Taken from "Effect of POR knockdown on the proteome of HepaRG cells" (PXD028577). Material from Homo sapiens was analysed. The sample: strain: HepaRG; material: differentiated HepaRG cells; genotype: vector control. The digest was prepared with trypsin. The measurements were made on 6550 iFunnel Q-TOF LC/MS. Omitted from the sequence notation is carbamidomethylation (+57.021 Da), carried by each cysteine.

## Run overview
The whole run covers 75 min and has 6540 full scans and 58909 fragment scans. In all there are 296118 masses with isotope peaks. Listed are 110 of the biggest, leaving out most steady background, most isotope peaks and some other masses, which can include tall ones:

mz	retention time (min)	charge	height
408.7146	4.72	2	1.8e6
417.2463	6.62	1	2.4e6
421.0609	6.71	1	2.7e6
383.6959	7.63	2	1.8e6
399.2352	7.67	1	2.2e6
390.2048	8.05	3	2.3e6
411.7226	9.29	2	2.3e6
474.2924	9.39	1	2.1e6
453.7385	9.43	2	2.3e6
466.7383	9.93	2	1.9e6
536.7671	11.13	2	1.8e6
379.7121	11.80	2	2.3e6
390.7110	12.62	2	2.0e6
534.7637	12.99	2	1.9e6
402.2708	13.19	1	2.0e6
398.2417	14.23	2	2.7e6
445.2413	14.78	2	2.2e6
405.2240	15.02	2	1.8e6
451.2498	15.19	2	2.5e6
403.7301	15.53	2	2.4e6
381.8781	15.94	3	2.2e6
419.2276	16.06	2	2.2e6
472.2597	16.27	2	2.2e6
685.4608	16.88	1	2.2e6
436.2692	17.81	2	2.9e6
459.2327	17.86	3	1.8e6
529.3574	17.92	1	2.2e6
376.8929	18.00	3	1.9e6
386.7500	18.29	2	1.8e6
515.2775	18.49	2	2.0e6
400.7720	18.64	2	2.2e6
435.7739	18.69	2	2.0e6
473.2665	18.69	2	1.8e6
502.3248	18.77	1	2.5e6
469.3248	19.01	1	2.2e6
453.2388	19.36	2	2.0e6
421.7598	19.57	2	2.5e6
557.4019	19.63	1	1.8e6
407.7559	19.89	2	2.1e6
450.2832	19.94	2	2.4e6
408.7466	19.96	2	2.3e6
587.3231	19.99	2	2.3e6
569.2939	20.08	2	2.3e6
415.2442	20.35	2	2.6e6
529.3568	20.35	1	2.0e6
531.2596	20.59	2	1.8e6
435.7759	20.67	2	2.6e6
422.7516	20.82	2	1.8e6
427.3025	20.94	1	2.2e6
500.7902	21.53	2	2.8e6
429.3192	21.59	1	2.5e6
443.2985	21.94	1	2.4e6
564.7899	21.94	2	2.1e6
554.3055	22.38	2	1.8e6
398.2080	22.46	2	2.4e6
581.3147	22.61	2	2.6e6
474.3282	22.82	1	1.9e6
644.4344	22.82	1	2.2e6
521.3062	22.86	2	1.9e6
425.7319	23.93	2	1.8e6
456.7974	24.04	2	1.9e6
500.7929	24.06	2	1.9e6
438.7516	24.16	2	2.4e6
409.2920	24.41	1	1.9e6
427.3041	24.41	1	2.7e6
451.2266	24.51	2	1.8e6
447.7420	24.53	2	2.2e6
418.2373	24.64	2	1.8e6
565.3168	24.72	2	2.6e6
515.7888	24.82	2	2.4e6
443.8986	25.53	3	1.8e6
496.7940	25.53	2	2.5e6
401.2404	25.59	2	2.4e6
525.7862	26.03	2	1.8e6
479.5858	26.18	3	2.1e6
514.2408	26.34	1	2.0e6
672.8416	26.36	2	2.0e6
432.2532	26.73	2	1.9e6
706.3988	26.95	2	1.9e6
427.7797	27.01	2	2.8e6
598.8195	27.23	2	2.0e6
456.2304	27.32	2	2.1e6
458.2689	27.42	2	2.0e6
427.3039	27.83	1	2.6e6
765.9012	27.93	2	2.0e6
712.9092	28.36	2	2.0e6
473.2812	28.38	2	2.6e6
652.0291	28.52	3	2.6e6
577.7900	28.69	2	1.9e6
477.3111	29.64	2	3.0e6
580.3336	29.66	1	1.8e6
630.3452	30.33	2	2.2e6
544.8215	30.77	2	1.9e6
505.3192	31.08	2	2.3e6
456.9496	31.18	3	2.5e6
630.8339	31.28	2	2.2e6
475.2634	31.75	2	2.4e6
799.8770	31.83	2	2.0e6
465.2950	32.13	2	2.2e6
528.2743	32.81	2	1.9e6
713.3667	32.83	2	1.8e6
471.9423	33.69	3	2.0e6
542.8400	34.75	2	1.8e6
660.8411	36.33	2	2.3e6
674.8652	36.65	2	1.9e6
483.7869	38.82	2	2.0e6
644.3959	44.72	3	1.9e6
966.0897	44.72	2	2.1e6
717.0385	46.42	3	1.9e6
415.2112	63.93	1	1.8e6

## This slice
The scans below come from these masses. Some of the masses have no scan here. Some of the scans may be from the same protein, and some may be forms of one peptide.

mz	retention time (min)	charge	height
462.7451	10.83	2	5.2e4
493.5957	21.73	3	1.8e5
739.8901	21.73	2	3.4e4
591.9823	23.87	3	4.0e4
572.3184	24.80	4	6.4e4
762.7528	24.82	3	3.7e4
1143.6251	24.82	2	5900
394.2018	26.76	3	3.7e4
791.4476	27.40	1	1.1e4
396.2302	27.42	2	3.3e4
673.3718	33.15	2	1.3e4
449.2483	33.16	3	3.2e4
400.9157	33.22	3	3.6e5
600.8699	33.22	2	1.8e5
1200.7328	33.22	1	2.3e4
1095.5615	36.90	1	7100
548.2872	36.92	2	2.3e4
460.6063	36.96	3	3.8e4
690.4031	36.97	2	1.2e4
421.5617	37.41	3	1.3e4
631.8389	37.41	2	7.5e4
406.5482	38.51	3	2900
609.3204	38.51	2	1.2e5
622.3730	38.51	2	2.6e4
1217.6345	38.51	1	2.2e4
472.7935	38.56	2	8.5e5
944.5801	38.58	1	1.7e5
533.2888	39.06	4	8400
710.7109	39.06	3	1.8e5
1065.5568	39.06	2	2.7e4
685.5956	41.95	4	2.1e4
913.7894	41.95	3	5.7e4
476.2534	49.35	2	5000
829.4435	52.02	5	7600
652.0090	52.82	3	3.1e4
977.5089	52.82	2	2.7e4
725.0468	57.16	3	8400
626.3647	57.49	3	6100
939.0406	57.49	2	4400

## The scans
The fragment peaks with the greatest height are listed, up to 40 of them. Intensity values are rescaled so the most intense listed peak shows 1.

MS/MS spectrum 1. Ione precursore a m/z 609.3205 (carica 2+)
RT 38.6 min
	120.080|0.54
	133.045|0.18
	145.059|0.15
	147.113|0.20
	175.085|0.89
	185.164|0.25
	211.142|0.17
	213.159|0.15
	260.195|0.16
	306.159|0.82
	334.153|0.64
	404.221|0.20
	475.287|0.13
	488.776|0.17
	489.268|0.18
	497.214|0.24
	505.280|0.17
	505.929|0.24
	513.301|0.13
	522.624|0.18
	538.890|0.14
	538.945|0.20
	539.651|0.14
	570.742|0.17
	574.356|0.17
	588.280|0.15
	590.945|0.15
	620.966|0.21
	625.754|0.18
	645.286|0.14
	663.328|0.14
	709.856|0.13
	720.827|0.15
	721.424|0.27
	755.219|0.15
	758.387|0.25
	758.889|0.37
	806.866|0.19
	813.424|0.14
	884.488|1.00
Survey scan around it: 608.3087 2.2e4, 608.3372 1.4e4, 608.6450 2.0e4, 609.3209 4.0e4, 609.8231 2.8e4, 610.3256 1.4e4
Fragment annotation: y(1) (147.113), y(2) (260.195), y(4) (475.287), y(5) (574.356), y(6) (721.424), y(7) (884.488), b(2) (334.153), b(3) (497.214), a(2) (306.159), imm. F (120.080)
Call: FWYFVSQLK
Assignment confidence: almost certain, 99%
From: Large ribosomal subunit protein eL20 (RPL18A, Q02543)

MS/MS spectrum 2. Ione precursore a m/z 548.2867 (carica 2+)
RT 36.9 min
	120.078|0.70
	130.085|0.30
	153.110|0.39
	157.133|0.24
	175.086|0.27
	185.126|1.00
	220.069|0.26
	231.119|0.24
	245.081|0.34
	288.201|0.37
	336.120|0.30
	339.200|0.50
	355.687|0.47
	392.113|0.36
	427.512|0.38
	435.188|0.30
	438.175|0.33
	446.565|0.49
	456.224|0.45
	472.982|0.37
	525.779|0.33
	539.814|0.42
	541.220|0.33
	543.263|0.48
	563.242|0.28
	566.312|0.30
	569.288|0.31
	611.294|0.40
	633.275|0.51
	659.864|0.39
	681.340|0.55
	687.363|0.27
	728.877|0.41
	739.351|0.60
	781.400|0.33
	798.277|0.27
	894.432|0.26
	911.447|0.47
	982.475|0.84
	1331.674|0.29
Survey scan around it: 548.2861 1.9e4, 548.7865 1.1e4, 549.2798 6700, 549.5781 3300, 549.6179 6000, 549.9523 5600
Fragment annotation: y(4) (566.312), y(5) (681.340), y(7) (911.447), y(7)^2 (456.224), y(8) (982.475), b(2) (185.126), y(7)-NH3 (894.432), a(2) (157.133), imm. F (120.078)
Call: IAMVDPFFR
Assignment confidence: highly likely, 95%
From: Cytochrome P450 2B6 (CYP2B6, P20813)

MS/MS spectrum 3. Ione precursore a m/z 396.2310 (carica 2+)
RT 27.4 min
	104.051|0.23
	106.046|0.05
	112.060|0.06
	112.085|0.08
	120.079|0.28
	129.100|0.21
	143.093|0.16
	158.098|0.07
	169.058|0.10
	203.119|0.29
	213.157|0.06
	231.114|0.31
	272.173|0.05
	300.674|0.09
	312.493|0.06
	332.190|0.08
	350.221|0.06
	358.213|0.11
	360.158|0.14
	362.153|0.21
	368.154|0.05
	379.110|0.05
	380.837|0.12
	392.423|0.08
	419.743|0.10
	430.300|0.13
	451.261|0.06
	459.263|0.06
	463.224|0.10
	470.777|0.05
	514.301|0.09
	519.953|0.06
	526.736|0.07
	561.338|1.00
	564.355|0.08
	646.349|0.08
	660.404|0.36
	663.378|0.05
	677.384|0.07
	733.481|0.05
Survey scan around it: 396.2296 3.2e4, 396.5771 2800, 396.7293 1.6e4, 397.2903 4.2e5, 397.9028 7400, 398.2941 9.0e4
Fragment annotation: y(4) (430.300), y(5) (561.338), y(6) (660.404), b(2) (231.114), b(3) (362.153), y(1)-H2O (129.100), a(2) (203.119), imm. M (104.051)
Call: MVMLGLK
Assignment confidence: highly likely, 95%
From: Valine--tRNA ligase (VARS1, P26640)

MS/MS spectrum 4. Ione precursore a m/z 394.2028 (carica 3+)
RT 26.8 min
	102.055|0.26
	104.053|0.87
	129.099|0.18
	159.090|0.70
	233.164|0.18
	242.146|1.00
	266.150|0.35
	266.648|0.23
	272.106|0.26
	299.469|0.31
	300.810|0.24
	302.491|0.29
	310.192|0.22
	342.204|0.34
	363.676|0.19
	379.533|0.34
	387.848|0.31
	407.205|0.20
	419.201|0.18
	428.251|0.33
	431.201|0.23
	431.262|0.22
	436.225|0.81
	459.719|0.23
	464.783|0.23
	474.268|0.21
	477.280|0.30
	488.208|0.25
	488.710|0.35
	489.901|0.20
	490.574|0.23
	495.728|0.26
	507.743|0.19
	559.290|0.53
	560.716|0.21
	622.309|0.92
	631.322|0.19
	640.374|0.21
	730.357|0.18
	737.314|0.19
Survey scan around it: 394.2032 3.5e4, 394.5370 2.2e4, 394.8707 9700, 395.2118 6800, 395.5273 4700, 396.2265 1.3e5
Fragment annotation: y(3) (436.225), y(4) (622.309), b(4) (428.251), b(5) (559.290), y(3)-NH3 (419.201), imm. E (102.055), imm. M (104.053), imm. W (159.090)
Call: GKELMWNFR
Assignment confidence: highly likely, 90%
From: Acyl-coenzyme A synthetase ACSM2A, mitochondrial (ACSM2A, Q08AH3) (or a close relative)

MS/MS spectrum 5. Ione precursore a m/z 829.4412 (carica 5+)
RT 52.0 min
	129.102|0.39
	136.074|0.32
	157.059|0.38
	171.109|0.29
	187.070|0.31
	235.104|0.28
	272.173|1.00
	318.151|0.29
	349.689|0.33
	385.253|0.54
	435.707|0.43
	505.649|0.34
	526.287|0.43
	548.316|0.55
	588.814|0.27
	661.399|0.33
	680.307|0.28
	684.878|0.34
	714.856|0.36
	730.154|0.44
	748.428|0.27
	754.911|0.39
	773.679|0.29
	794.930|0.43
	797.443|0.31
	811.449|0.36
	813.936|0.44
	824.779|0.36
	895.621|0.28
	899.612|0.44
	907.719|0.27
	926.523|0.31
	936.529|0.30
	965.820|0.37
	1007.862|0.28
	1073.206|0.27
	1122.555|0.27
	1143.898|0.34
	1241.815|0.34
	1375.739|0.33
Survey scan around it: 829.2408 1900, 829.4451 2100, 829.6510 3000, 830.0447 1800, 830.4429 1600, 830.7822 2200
Fragment annotation: y(2) (272.173), y(3) (385.253), y(4) (548.316), y(5) (661.399), y(6) (748.428), b(16)^2 (754.911), b(17)^2 (811.449), b(27)^2 (1375.739), PLSVE internal (526.287), imm. Y (136.074)
Call: TGKPLSVELGPGIMGAIFDGIQRPLSDISSQ[Deamidated]TQSIYIPR
Assignment confidence: less likely, 15%
Other contenders: TGKPLSVELGPGIMGAIFDGIQRPLSDISSQTQSIYIPR at M+1 (less likely, 15%); TGKPLSVELGPGIMGAIFDGIQRPLSDISSQTQ[Deamidated]SIYIPR (less likely, 15%); TGKPLSVELGPGIMGAIFDGIQ[Deamidated]RPLSDISSQTQSIYIPR (less likely, 5%)
From: V-type proton ATPase catalytic subunit A (ATP6V1A, P38606), if the peptide is right

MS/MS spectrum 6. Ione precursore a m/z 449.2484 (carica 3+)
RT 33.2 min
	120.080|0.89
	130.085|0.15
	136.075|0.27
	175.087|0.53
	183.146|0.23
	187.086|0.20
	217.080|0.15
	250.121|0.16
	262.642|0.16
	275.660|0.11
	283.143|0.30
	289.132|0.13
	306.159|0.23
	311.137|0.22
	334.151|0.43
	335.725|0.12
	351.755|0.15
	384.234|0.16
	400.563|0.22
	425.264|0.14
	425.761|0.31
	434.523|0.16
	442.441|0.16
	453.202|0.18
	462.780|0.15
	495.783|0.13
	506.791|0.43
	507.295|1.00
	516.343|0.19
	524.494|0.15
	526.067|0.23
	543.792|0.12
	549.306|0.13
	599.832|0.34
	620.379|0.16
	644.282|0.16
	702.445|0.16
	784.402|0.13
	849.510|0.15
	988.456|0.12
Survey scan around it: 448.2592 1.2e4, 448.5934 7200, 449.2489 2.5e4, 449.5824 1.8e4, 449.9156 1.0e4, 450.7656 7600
Compared with scan 1, the neutral mass is about 128.10 Da heavier. The peaks in common include scan 1's b(2). Moved by the same mass: scan 1's y(5) to 702.445 (y(6) here), y(6) to 849.510 (y(7) here).
Fragment annotation: y(4) (516.343), y(6) (702.445), y(7) (849.510), y(7)^2 (425.264), y(8)^2 (506.791), y(9)^2 (599.832), b(2) (334.151), b(4) (644.282), y(1)-NH3 (130.085), a(2) (306.159), imm. F (120.080), imm. Y (136.075)
Call: FWYFVSQLKK
Assignment confidence: almost certain, 99%
From: Large ribosomal subunit protein eL20 (RPL18A, Q02543)

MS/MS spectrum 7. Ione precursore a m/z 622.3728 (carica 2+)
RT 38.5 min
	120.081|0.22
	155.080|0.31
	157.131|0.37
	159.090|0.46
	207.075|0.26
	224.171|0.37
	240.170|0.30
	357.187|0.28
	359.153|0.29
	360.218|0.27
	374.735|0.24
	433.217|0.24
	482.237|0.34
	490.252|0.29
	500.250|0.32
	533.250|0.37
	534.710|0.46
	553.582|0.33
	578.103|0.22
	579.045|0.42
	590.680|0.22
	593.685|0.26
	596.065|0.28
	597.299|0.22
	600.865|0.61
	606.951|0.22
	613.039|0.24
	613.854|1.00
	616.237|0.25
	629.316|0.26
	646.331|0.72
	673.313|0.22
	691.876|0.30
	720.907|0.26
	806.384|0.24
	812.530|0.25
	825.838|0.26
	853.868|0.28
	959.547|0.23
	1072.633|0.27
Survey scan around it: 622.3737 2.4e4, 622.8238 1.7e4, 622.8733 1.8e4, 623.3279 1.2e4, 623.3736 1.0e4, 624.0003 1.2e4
Fragment annotation: none made
Call: no reliable match

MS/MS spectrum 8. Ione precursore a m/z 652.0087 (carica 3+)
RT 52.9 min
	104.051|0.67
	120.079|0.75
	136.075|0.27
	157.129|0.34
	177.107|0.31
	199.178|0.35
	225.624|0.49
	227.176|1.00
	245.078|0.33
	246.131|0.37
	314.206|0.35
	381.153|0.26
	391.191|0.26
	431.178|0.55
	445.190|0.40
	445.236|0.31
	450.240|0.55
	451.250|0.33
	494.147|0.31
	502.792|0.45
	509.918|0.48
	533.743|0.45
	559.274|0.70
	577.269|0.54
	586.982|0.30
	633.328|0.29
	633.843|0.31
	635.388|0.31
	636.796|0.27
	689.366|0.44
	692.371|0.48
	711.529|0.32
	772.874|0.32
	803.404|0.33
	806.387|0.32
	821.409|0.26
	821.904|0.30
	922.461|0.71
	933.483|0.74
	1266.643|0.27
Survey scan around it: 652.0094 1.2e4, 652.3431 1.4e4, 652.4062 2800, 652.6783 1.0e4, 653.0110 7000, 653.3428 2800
Fragment annotation: y(3) (450.240), y(3)^2 (225.624), y(5) (692.371), y(6) (821.409), y(7) (922.461), y(10)^2 (633.328), b(2) (227.176), b(3) (314.206), b(6) (689.366), b(8) (933.483), y(6)-H2O (803.404), a(2) (199.178), imm. M (104.051), imm. F (120.079)
Call: LLSPFMPFVTEELFQR
Assignment confidence: almost certain, 99%
From: Valine--tRNA ligase (VARS1, P26640)

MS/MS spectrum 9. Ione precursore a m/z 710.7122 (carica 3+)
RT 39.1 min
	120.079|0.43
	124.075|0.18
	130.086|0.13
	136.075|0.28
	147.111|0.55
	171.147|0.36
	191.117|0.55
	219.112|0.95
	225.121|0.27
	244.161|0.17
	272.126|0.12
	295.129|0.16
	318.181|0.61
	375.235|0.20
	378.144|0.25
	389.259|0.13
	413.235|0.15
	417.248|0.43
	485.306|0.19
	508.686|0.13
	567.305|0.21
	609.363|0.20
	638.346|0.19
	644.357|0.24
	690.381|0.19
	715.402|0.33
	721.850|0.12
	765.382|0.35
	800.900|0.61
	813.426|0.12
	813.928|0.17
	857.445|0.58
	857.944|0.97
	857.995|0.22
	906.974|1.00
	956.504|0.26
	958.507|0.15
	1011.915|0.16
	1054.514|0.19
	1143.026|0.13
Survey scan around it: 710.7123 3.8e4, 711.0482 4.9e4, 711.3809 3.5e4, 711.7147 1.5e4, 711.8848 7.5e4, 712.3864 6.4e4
Fragment annotation: y(1) (147.111), y(6) (715.402), y(9) (1054.514), y(13)^2 (765.382), y(14)^2 (800.900), y(15)^2 (857.445), y(16)^2 (906.974), y(17)^2 (956.504), b(2) (219.112), b(3) (318.181), b(4) (417.248), y(1)-NH3 (130.086), a(2) (191.117), imm. F (120.079), y(15)^2 M+1 (857.944)
Call: AFVVLASQFLSHDPEQLTK
Assignment confidence: highly likely, 90%
From: Acyl-coenzyme A synthetase ACSM2A, mitochondrial (ACSM2A, Q08AH3)

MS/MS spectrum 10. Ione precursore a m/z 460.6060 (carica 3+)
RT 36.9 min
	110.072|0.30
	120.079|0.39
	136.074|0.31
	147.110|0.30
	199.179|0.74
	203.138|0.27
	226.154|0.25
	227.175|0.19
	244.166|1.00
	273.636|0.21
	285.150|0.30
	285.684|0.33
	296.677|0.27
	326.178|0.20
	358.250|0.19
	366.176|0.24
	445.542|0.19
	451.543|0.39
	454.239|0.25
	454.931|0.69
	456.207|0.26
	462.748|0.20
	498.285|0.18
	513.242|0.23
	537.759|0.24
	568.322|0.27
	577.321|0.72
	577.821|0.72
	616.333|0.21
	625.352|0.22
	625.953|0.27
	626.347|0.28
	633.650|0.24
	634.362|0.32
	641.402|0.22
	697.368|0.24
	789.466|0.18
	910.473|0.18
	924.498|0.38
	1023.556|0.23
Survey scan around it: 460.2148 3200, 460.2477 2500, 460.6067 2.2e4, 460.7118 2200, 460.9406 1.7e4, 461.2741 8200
Fragment annotation: y(1) (147.110), y(2) (244.166), y(5)^2 (285.684), y(6) (641.402), y(10)^2 (577.321), b(2) (227.175), b(5)^2 (296.677), b(8) (924.498), b(8)^2 (462.748), b(9) (1023.556), y(2)-H2O (226.154), y(10)-H2O^2 (568.322), y(11)-NH3^2 (625.352), b(8)-NH3^2 (454.239), a(2) (199.179), p-NH3^3 (454.931), LDH internal (366.176), DHLF internal (513.242), imm. H (110.072), imm. F (120.079), y(10)^2 M+1 (577.821)
Call: LLDHLFANVIPK
Assignment confidence: almost certain, 99%
From: Dimethylglycine dehydrogenase, mitochondrial (DMGDH, Q9UI17)

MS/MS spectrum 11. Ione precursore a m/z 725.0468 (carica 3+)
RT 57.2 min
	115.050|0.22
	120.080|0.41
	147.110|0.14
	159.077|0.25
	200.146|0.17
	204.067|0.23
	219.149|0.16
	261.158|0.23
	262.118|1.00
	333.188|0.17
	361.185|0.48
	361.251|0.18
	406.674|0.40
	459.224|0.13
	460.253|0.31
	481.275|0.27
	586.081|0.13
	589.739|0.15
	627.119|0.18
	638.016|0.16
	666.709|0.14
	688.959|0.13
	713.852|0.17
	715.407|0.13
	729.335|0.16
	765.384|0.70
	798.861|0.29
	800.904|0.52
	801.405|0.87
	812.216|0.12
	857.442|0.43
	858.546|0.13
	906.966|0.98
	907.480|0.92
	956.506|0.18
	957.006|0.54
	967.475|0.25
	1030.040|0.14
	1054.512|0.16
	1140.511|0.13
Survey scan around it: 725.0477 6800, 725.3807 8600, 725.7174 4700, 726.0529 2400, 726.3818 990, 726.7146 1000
Compared with scan 9, this peptide measures about 43.00 Da heavier. Shared peaks include scan 9's y(6), y(9), y(13)^2, y(14)^2, y(15)^2 and y(17)^2. Shifted by that mass: scan 9's b(2) to 262.118, b(3) to 361.185, b(4) to 460.253.
Fragment annotation: y(3) (361.251), y(6) (715.407), y(8) (967.475), y(9) (1054.512), y(13)^2 (765.384), y(14)^2 (800.904), y(15)^2 (857.442), y(17)^2 (956.506), y(18)^2 (1030.040), b(1) (115.050), b(2) (262.118), b(3) (361.185), b(4) (460.253), a(3) (333.188), AS internal (159.077), FL internal (261.158), imm. F (120.080), y(14)^2 M+1 (801.405)
Call: [Carbamyl]-AFVVLASQFLSHDPEQLTK
Assignment confidence: more likely than not, 80%
From: Acyl-coenzyme A synthetase ACSM2A, mitochondrial (ACSM2A, Q08AH3), if the peptide is right

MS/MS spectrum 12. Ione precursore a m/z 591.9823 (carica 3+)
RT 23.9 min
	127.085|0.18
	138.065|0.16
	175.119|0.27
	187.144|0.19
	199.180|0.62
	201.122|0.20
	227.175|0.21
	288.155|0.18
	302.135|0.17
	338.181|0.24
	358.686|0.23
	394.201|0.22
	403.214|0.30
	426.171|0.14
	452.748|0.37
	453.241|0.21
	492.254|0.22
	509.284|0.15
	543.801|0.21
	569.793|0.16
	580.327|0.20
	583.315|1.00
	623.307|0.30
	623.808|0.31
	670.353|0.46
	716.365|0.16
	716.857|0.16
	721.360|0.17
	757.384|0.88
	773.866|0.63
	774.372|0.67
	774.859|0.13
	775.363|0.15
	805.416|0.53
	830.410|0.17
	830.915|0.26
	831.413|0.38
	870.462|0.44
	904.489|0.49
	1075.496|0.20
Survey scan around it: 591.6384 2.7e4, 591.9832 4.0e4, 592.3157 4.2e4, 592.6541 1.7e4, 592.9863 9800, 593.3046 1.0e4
Fragment annotation: y(1) (175.119), y(5) (583.315), y(6) (670.353), y(7) (757.384), y(8) (870.462), b(8) (805.416), b(8)^2 (403.214), b(9) (904.489), b(9)^2 (452.748), b(10)^2 (509.284), b(7)-H2O (716.365), b(7)-H2O^2 (358.686), b(11)-H2O^2 (543.801), IS internal (201.122), ISS internal (288.155), ETA internal (302.135)
Call: HPAVVETAVISSPDPVR
Assignment confidence: highly likely, 90%
From: Acyl-coenzyme A synthetase ACSM2A, mitochondrial (ACSM2A, Q08AH3) (or a close relative)

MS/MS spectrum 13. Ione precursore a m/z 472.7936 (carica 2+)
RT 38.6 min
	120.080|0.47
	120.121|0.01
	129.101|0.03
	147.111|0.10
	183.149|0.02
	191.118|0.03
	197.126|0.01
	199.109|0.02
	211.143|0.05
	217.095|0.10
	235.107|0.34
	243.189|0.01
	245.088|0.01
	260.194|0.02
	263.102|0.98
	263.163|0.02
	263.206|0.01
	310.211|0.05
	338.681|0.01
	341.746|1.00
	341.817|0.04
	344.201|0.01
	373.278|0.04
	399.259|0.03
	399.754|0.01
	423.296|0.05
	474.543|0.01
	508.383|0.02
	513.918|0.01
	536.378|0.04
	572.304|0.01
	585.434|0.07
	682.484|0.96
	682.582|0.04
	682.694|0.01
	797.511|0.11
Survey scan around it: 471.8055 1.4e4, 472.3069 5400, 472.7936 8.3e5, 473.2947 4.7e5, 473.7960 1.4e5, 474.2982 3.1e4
Fragment annotation: y(1) (147.111), y(2) (260.194), y(3) (373.278), y(5) (585.434), y(6) (682.484), y(6)^2 (341.746), y(7) (797.511), y(7)^2 (399.259), b(2) (263.102), b(5) (572.304), y(1)-H2O (129.101), b(2)-H2O (245.088), a(2) (235.107), PL-CO internal (183.149), PL internal (211.143), PLV internal (310.211), PLVI internal (423.296), PLVIL internal (536.378), imm. F (120.080)
Call: FDPLVILK
Assignment confidence: almost certain, 99%
From: Acyl-coenzyme A synthetase ACSM2A, mitochondrial (ACSM2A, Q08AH3) (or a close relative)

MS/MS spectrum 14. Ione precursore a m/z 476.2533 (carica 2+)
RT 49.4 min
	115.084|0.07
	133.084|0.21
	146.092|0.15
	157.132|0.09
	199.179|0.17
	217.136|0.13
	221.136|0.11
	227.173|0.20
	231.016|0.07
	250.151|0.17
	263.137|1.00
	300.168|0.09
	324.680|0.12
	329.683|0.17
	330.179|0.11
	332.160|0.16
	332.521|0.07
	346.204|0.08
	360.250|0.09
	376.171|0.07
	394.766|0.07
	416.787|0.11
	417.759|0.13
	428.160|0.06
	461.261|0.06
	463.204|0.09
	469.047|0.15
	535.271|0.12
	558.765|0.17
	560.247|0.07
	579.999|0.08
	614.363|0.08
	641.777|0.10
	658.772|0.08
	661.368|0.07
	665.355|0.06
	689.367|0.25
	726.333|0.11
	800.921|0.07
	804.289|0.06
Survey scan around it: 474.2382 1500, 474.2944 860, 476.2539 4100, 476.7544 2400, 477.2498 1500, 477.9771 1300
Fragment annotation: none made
Call: unassigned

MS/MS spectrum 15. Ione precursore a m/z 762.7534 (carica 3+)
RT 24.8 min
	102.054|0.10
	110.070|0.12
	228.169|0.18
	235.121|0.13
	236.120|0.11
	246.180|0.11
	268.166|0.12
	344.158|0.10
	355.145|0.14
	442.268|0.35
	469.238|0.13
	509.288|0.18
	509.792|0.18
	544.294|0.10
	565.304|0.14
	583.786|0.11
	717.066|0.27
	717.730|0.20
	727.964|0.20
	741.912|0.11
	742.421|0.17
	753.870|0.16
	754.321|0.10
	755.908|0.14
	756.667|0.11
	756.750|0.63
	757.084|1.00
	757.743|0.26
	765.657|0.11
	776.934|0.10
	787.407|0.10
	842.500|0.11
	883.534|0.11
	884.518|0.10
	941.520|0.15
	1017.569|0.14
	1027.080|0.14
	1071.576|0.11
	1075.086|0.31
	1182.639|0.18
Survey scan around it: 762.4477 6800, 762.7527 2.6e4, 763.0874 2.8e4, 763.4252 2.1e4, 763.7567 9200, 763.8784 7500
Fragment annotation: y(2) (246.180), y(8) (883.534), y(8)^2 (442.268), y(11) (1182.639), y(15)^2 (776.934), y(18)^2 (941.520), y(21)^2 (1075.086), y(21)^3 (717.066), b(2) (235.121), b(10) (1017.569), b(10)^2 (509.288), y(2)-H2O (228.169), b(8)-H2O (787.407), p-H2O^3 (756.750), p-NH3^3 (757.084), PAV internal (268.166), PDPVR internal (565.304), imm. E (102.054), imm. H (110.070), b(10)^2 M+1 (509.792)
Call: HPAVVETAVISSPDPVRGEVVK
Assignment confidence: highly likely, 90%
From: Acyl-coenzyme A synthetase ACSM2A, mitochondrial (ACSM2A, Q08AH3) (or a close relative)

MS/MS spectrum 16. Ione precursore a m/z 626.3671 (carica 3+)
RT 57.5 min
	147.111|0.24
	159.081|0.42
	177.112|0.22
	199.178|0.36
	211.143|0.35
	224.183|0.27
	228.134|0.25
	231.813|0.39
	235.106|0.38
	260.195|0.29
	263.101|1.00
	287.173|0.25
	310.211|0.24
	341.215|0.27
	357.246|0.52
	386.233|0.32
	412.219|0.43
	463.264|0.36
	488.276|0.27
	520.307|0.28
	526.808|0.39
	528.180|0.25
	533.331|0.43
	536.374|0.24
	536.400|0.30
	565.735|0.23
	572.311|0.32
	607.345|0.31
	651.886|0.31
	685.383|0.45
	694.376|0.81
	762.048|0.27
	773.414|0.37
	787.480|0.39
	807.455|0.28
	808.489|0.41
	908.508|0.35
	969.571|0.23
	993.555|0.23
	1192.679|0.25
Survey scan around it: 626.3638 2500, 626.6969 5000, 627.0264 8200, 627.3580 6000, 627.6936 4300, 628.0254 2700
Relative to scan 13, the neutral mass is about 932.51 Da heavier. The peaks in common include that scan's b(2), b(5), y(1) and y(2).
Fragment annotation: y(1) (147.111), y(2) (260.195), y(3) (357.246), y(4) (520.307), y(5) (607.345), y(6) (694.376), y(7) (807.455), y(8) (908.508), y(10) (1192.679), b(2) (263.101), b(5) (572.311), b(6) (685.383), b(8) (969.571), b(9)-H2O^2 (526.808), a(2) (235.106), PL internal (211.143), PLV internal (310.211), PLVIL internal (536.374)
Call: FDPLVILK[Carbamyl]TLSSYPIK
Assignment confidence: highly likely, 90%
From: Acyl-coenzyme A synthetase ACSM2A, mitochondrial (ACSM2A, Q08AH3) (or a close relative)

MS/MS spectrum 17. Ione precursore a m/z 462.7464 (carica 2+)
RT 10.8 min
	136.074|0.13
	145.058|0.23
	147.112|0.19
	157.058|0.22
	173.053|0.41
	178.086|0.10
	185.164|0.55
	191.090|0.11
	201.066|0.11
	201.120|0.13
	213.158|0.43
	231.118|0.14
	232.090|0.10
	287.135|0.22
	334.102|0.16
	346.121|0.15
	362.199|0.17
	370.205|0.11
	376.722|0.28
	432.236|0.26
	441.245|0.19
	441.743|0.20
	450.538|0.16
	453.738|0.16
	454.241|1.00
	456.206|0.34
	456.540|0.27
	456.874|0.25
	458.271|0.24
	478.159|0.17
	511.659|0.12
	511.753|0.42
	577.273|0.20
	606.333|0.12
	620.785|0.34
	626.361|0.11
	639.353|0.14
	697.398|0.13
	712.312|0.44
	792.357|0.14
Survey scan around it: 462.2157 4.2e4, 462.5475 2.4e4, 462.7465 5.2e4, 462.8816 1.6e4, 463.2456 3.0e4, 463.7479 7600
Fragment annotation: none made
Call: none found

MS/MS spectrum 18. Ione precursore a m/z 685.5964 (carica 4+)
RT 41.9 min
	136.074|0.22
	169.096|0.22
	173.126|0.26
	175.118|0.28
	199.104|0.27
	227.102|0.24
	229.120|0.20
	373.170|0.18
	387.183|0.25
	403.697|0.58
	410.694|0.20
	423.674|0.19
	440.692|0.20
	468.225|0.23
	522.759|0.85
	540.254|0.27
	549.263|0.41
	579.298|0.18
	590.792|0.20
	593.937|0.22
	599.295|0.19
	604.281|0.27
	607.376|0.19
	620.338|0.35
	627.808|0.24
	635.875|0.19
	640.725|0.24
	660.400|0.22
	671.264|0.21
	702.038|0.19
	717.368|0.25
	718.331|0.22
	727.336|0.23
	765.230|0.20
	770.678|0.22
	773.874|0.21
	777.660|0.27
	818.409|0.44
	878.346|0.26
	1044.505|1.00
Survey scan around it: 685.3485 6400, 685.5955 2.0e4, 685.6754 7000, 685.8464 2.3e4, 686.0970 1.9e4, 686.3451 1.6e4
Fragment annotation: y(1) (175.118), y(4) (604.281), y(5) (717.368), y(6) (818.409), y(8) (1044.505), y(8)^2 (522.759), y(9)^2 (579.298), b(9)^2 (549.263), b(7)-NH3^2 (440.692), b(9)-H2O^2 (540.254), VGES internal (373.170), TVGE internal (387.183)
Call: FPHLQNCVTVGESLLPETLENWR
Assignment confidence: highly likely, 90%
From: Acyl-coenzyme A synthetase ACSM2A, mitochondrial (ACSM2A, Q08AH3)

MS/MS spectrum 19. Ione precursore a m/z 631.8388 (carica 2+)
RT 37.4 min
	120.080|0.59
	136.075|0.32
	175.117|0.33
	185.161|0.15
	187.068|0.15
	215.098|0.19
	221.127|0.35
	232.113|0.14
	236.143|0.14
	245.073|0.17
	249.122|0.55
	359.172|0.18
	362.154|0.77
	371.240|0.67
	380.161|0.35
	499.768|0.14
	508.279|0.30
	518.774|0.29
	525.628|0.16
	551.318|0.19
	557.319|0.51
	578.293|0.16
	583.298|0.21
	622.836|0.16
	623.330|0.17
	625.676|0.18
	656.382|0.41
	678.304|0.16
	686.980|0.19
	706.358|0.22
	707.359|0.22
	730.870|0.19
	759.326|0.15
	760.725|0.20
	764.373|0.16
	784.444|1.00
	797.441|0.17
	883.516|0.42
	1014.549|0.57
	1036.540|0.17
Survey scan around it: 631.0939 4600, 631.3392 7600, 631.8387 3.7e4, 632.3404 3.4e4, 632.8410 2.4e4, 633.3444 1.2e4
Fragment annotation: y(1) (175.117), y(3) (371.240), y(4) (557.319), y(5) (656.382), y(6) (784.444), y(7) (883.516), y(8) (1014.549), b(2) (249.122), b(3) (380.161), b(6) (706.358), b(3)-H2O (362.154), a(2) (221.127), p-H2O^2 (622.836), p-NH3^2 (623.330), MVQ internal (359.172), imm. F (120.080)
Call: FTMVQVWPVR
Assignment confidence: almost certain, 99%
From: V-type proton ATPase catalytic subunit A (ATP6V1A, P38606)

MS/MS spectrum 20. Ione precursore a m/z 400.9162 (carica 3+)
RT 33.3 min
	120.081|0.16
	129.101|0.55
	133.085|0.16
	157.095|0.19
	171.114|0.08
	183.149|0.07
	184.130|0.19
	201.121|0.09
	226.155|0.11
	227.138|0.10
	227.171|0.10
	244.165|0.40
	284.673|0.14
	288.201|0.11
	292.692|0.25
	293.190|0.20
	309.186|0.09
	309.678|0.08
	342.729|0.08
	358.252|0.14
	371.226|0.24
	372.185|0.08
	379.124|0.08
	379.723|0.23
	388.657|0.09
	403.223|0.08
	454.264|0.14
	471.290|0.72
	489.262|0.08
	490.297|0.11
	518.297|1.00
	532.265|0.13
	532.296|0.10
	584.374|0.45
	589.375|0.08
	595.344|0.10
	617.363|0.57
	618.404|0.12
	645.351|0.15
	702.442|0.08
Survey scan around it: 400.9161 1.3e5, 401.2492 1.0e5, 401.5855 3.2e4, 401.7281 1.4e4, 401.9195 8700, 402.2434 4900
Fragment annotation: y(2) (244.165), y(4) (471.290), y(5) (584.374), y(5)^2 (292.692), b(3) (371.226), b(4) (518.297), b(5) (617.363), b(5)^2 (309.186), y(1)-H2O (129.101), y(2)-H2O (226.155), y(2)-NH3 (227.138), y(4)-NH3 (454.264), a(4) (490.297), imm. F (120.081)
Call: KIEFVLNLPK
Assignment confidence: almost certain, 99%
From: Acyl-coenzyme A synthetase ACSM2A, mitochondrial (ACSM2A, Q08AH3) (or a close relative)

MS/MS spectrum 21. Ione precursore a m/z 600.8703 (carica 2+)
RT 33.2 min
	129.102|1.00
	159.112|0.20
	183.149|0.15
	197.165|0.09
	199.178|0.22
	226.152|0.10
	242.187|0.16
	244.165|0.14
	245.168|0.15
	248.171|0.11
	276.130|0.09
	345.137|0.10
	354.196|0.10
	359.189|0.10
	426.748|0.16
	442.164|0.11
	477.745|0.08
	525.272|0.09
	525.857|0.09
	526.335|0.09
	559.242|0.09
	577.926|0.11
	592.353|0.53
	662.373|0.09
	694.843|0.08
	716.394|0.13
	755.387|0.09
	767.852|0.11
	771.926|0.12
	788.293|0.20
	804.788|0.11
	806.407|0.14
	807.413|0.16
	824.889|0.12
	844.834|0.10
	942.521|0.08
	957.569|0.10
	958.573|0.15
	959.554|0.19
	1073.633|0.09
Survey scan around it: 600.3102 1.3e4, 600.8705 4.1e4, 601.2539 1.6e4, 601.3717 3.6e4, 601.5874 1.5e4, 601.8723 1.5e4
Fragment annotation: y(2) (244.165), y(8) (959.554), b(2) (242.187), b(8) (957.569), y(1)-H2O (129.102), y(8)-NH3 (942.521), b(3)-NH3 (354.196), p-NH3^2 (592.353)
Call: KIEFVLNLPK
Assignment confidence: about even, 60%
From: Acyl-coenzyme A synthetase ACSM2A, mitochondrial (ACSM2A, Q08AH3) (or a close relative), if the peptide is right

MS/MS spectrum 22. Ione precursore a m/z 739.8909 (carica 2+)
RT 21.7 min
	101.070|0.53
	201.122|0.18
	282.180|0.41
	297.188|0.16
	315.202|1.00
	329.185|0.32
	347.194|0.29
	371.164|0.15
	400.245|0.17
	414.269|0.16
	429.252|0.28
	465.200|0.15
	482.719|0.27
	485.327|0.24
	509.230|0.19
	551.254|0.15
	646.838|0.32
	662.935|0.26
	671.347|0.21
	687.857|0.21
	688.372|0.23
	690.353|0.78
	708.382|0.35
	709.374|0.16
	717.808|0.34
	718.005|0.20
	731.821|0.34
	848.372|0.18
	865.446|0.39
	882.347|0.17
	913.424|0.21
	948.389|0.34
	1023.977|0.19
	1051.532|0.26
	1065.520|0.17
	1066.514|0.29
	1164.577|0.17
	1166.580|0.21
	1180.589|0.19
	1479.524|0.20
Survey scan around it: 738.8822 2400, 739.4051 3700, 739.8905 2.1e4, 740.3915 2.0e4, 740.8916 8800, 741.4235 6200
Fragment annotation: y(3) (315.202), y(4) (414.269), y(8) (865.446), y(9) (1051.532), y(11)^2 (646.838), y(12)^2 (690.353), b(6) (671.347), b(9) (1065.520), b(10) (1164.577), y(2)-NH3 (201.122), b(3)-H2O (282.180), imm. Q (101.070)
Call: VSLQWGHQEVPAK
Assignment confidence: almost certain, 99%
From: Acyl-coenzyme A synthetase ACSM2A, mitochondrial (ACSM2A, Q08AH3) (or a close relative)

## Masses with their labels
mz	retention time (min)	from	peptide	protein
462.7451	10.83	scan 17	unassigned	-
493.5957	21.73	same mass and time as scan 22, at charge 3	VSLQWGHQEVPAK	ACSM2A (or a close relative)
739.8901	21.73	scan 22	VSLQWGHQEVPAK	ACSM2A (or a close relative)
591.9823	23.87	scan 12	HPAVVETAVISSPDPVR	ACSM2A (or a close relative)
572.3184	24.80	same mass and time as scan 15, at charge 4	HPAVVETAVISSPDPVRGEVVK	ACSM2A (or a close relative)
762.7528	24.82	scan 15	HPAVVETAVISSPDPVRGEVVK	ACSM2A (or a close relative)
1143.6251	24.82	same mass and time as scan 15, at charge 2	HPAVVETAVISSPDPVRGEVVK	ACSM2A (or a close relative)
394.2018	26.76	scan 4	GKELMWNFR	ACSM2A (or a close relative)
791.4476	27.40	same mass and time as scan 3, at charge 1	MVMLGLK	VARS1
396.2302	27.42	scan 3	MVMLGLK	VARS1
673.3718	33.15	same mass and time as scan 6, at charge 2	FWYFVSQLKK	RPL18A
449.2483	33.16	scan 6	FWYFVSQLKK	RPL18A
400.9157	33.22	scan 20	KIEFVLNLPK	ACSM2A (or a close relative)
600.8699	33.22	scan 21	KIEFVLNLPK (uncertain)	ACSM2A (or a close relative), if the peptide is right
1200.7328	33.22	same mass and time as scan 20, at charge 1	KIEFVLNLPK	ACSM2A (or a close relative)
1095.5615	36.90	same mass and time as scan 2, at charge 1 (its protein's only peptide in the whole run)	IAMVDPFFR	CYP2B6 (rests on one peptide)
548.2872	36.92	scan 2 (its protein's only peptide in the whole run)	IAMVDPFFR	CYP2B6 (rests on one peptide)
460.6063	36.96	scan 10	LLDHLFANVIPK	DMGDH
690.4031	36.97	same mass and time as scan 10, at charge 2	LLDHLFANVIPK	DMGDH
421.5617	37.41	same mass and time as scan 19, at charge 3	FTMVQVWPVR	ATP6V1A
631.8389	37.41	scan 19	FTMVQVWPVR	ATP6V1A
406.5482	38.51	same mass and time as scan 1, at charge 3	FWYFVSQLK	RPL18A
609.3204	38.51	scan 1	FWYFVSQLK	RPL18A
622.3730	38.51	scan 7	unassigned	-
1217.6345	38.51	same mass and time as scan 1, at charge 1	FWYFVSQLK	RPL18A
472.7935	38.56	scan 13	FDPLVILK	ACSM2A (or a close relative)
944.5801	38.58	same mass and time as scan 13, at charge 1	FDPLVILK	ACSM2A (or a close relative)
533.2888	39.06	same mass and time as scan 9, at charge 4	AFVVLASQFLSHDPEQLTK	ACSM2A
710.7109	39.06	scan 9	AFVVLASQFLSHDPEQLTK	ACSM2A
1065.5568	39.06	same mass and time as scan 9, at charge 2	AFVVLASQFLSHDPEQLTK	ACSM2A
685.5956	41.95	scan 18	FPHLQNCVTVGESLLPETLENWR	ACSM2A
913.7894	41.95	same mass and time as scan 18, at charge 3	FPHLQNCVTVGESLLPETLENWR	ACSM2A
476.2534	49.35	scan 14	unassigned	-
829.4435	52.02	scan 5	TGKPLSVELGPGIMGAIFDGIQRPLSDISSQ[Deamidated]TQSIYIPR (only a guess)	ATP6V1A, if the peptide is right
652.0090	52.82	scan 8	LLSPFMPFVTEELFQR	VARS1
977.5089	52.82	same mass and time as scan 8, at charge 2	LLSPFMPFVTEELFQR	VARS1
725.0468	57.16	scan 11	[Carbamyl]-AFVVLASQFLSHDPEQLTK (uncertain)	ACSM2A, if the peptide is right
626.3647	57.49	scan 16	FDPLVILK[Carbamyl]TLSSYPIK	ACSM2A (or a close relative)
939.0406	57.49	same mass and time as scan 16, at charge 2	FDPLVILK[Carbamyl]TLSSYPIK	ACSM2A (or a close relative)

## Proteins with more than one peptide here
- Scans 1 and 6: 2 peptides of Large ribosomal subunit protein eL20 (RPL18A, Q02543). These scans cover residues 44-53 of its 176 residues.
- Scans 3 and 8: 2 peptides of Valine--tRNA ligase (VARS1, P26640). These scans cover residues 833-839 and 1059-1074 of its 1264 residues.
- Scans 4, 9, 12, 13, 15, 16, 18, 20 and 22: 9 peptides of Acyl-coenzyme A synthetase ACSM2A, mitochondrial (ACSM2A, Q08AH3). These scans cover residues 31-43, 76-84, 291-306, 328-350, 485-525 and 543-552 of its 577 residues. 7 of the peptides could also come from a close relative. Scans 11 and 21 may belong here too.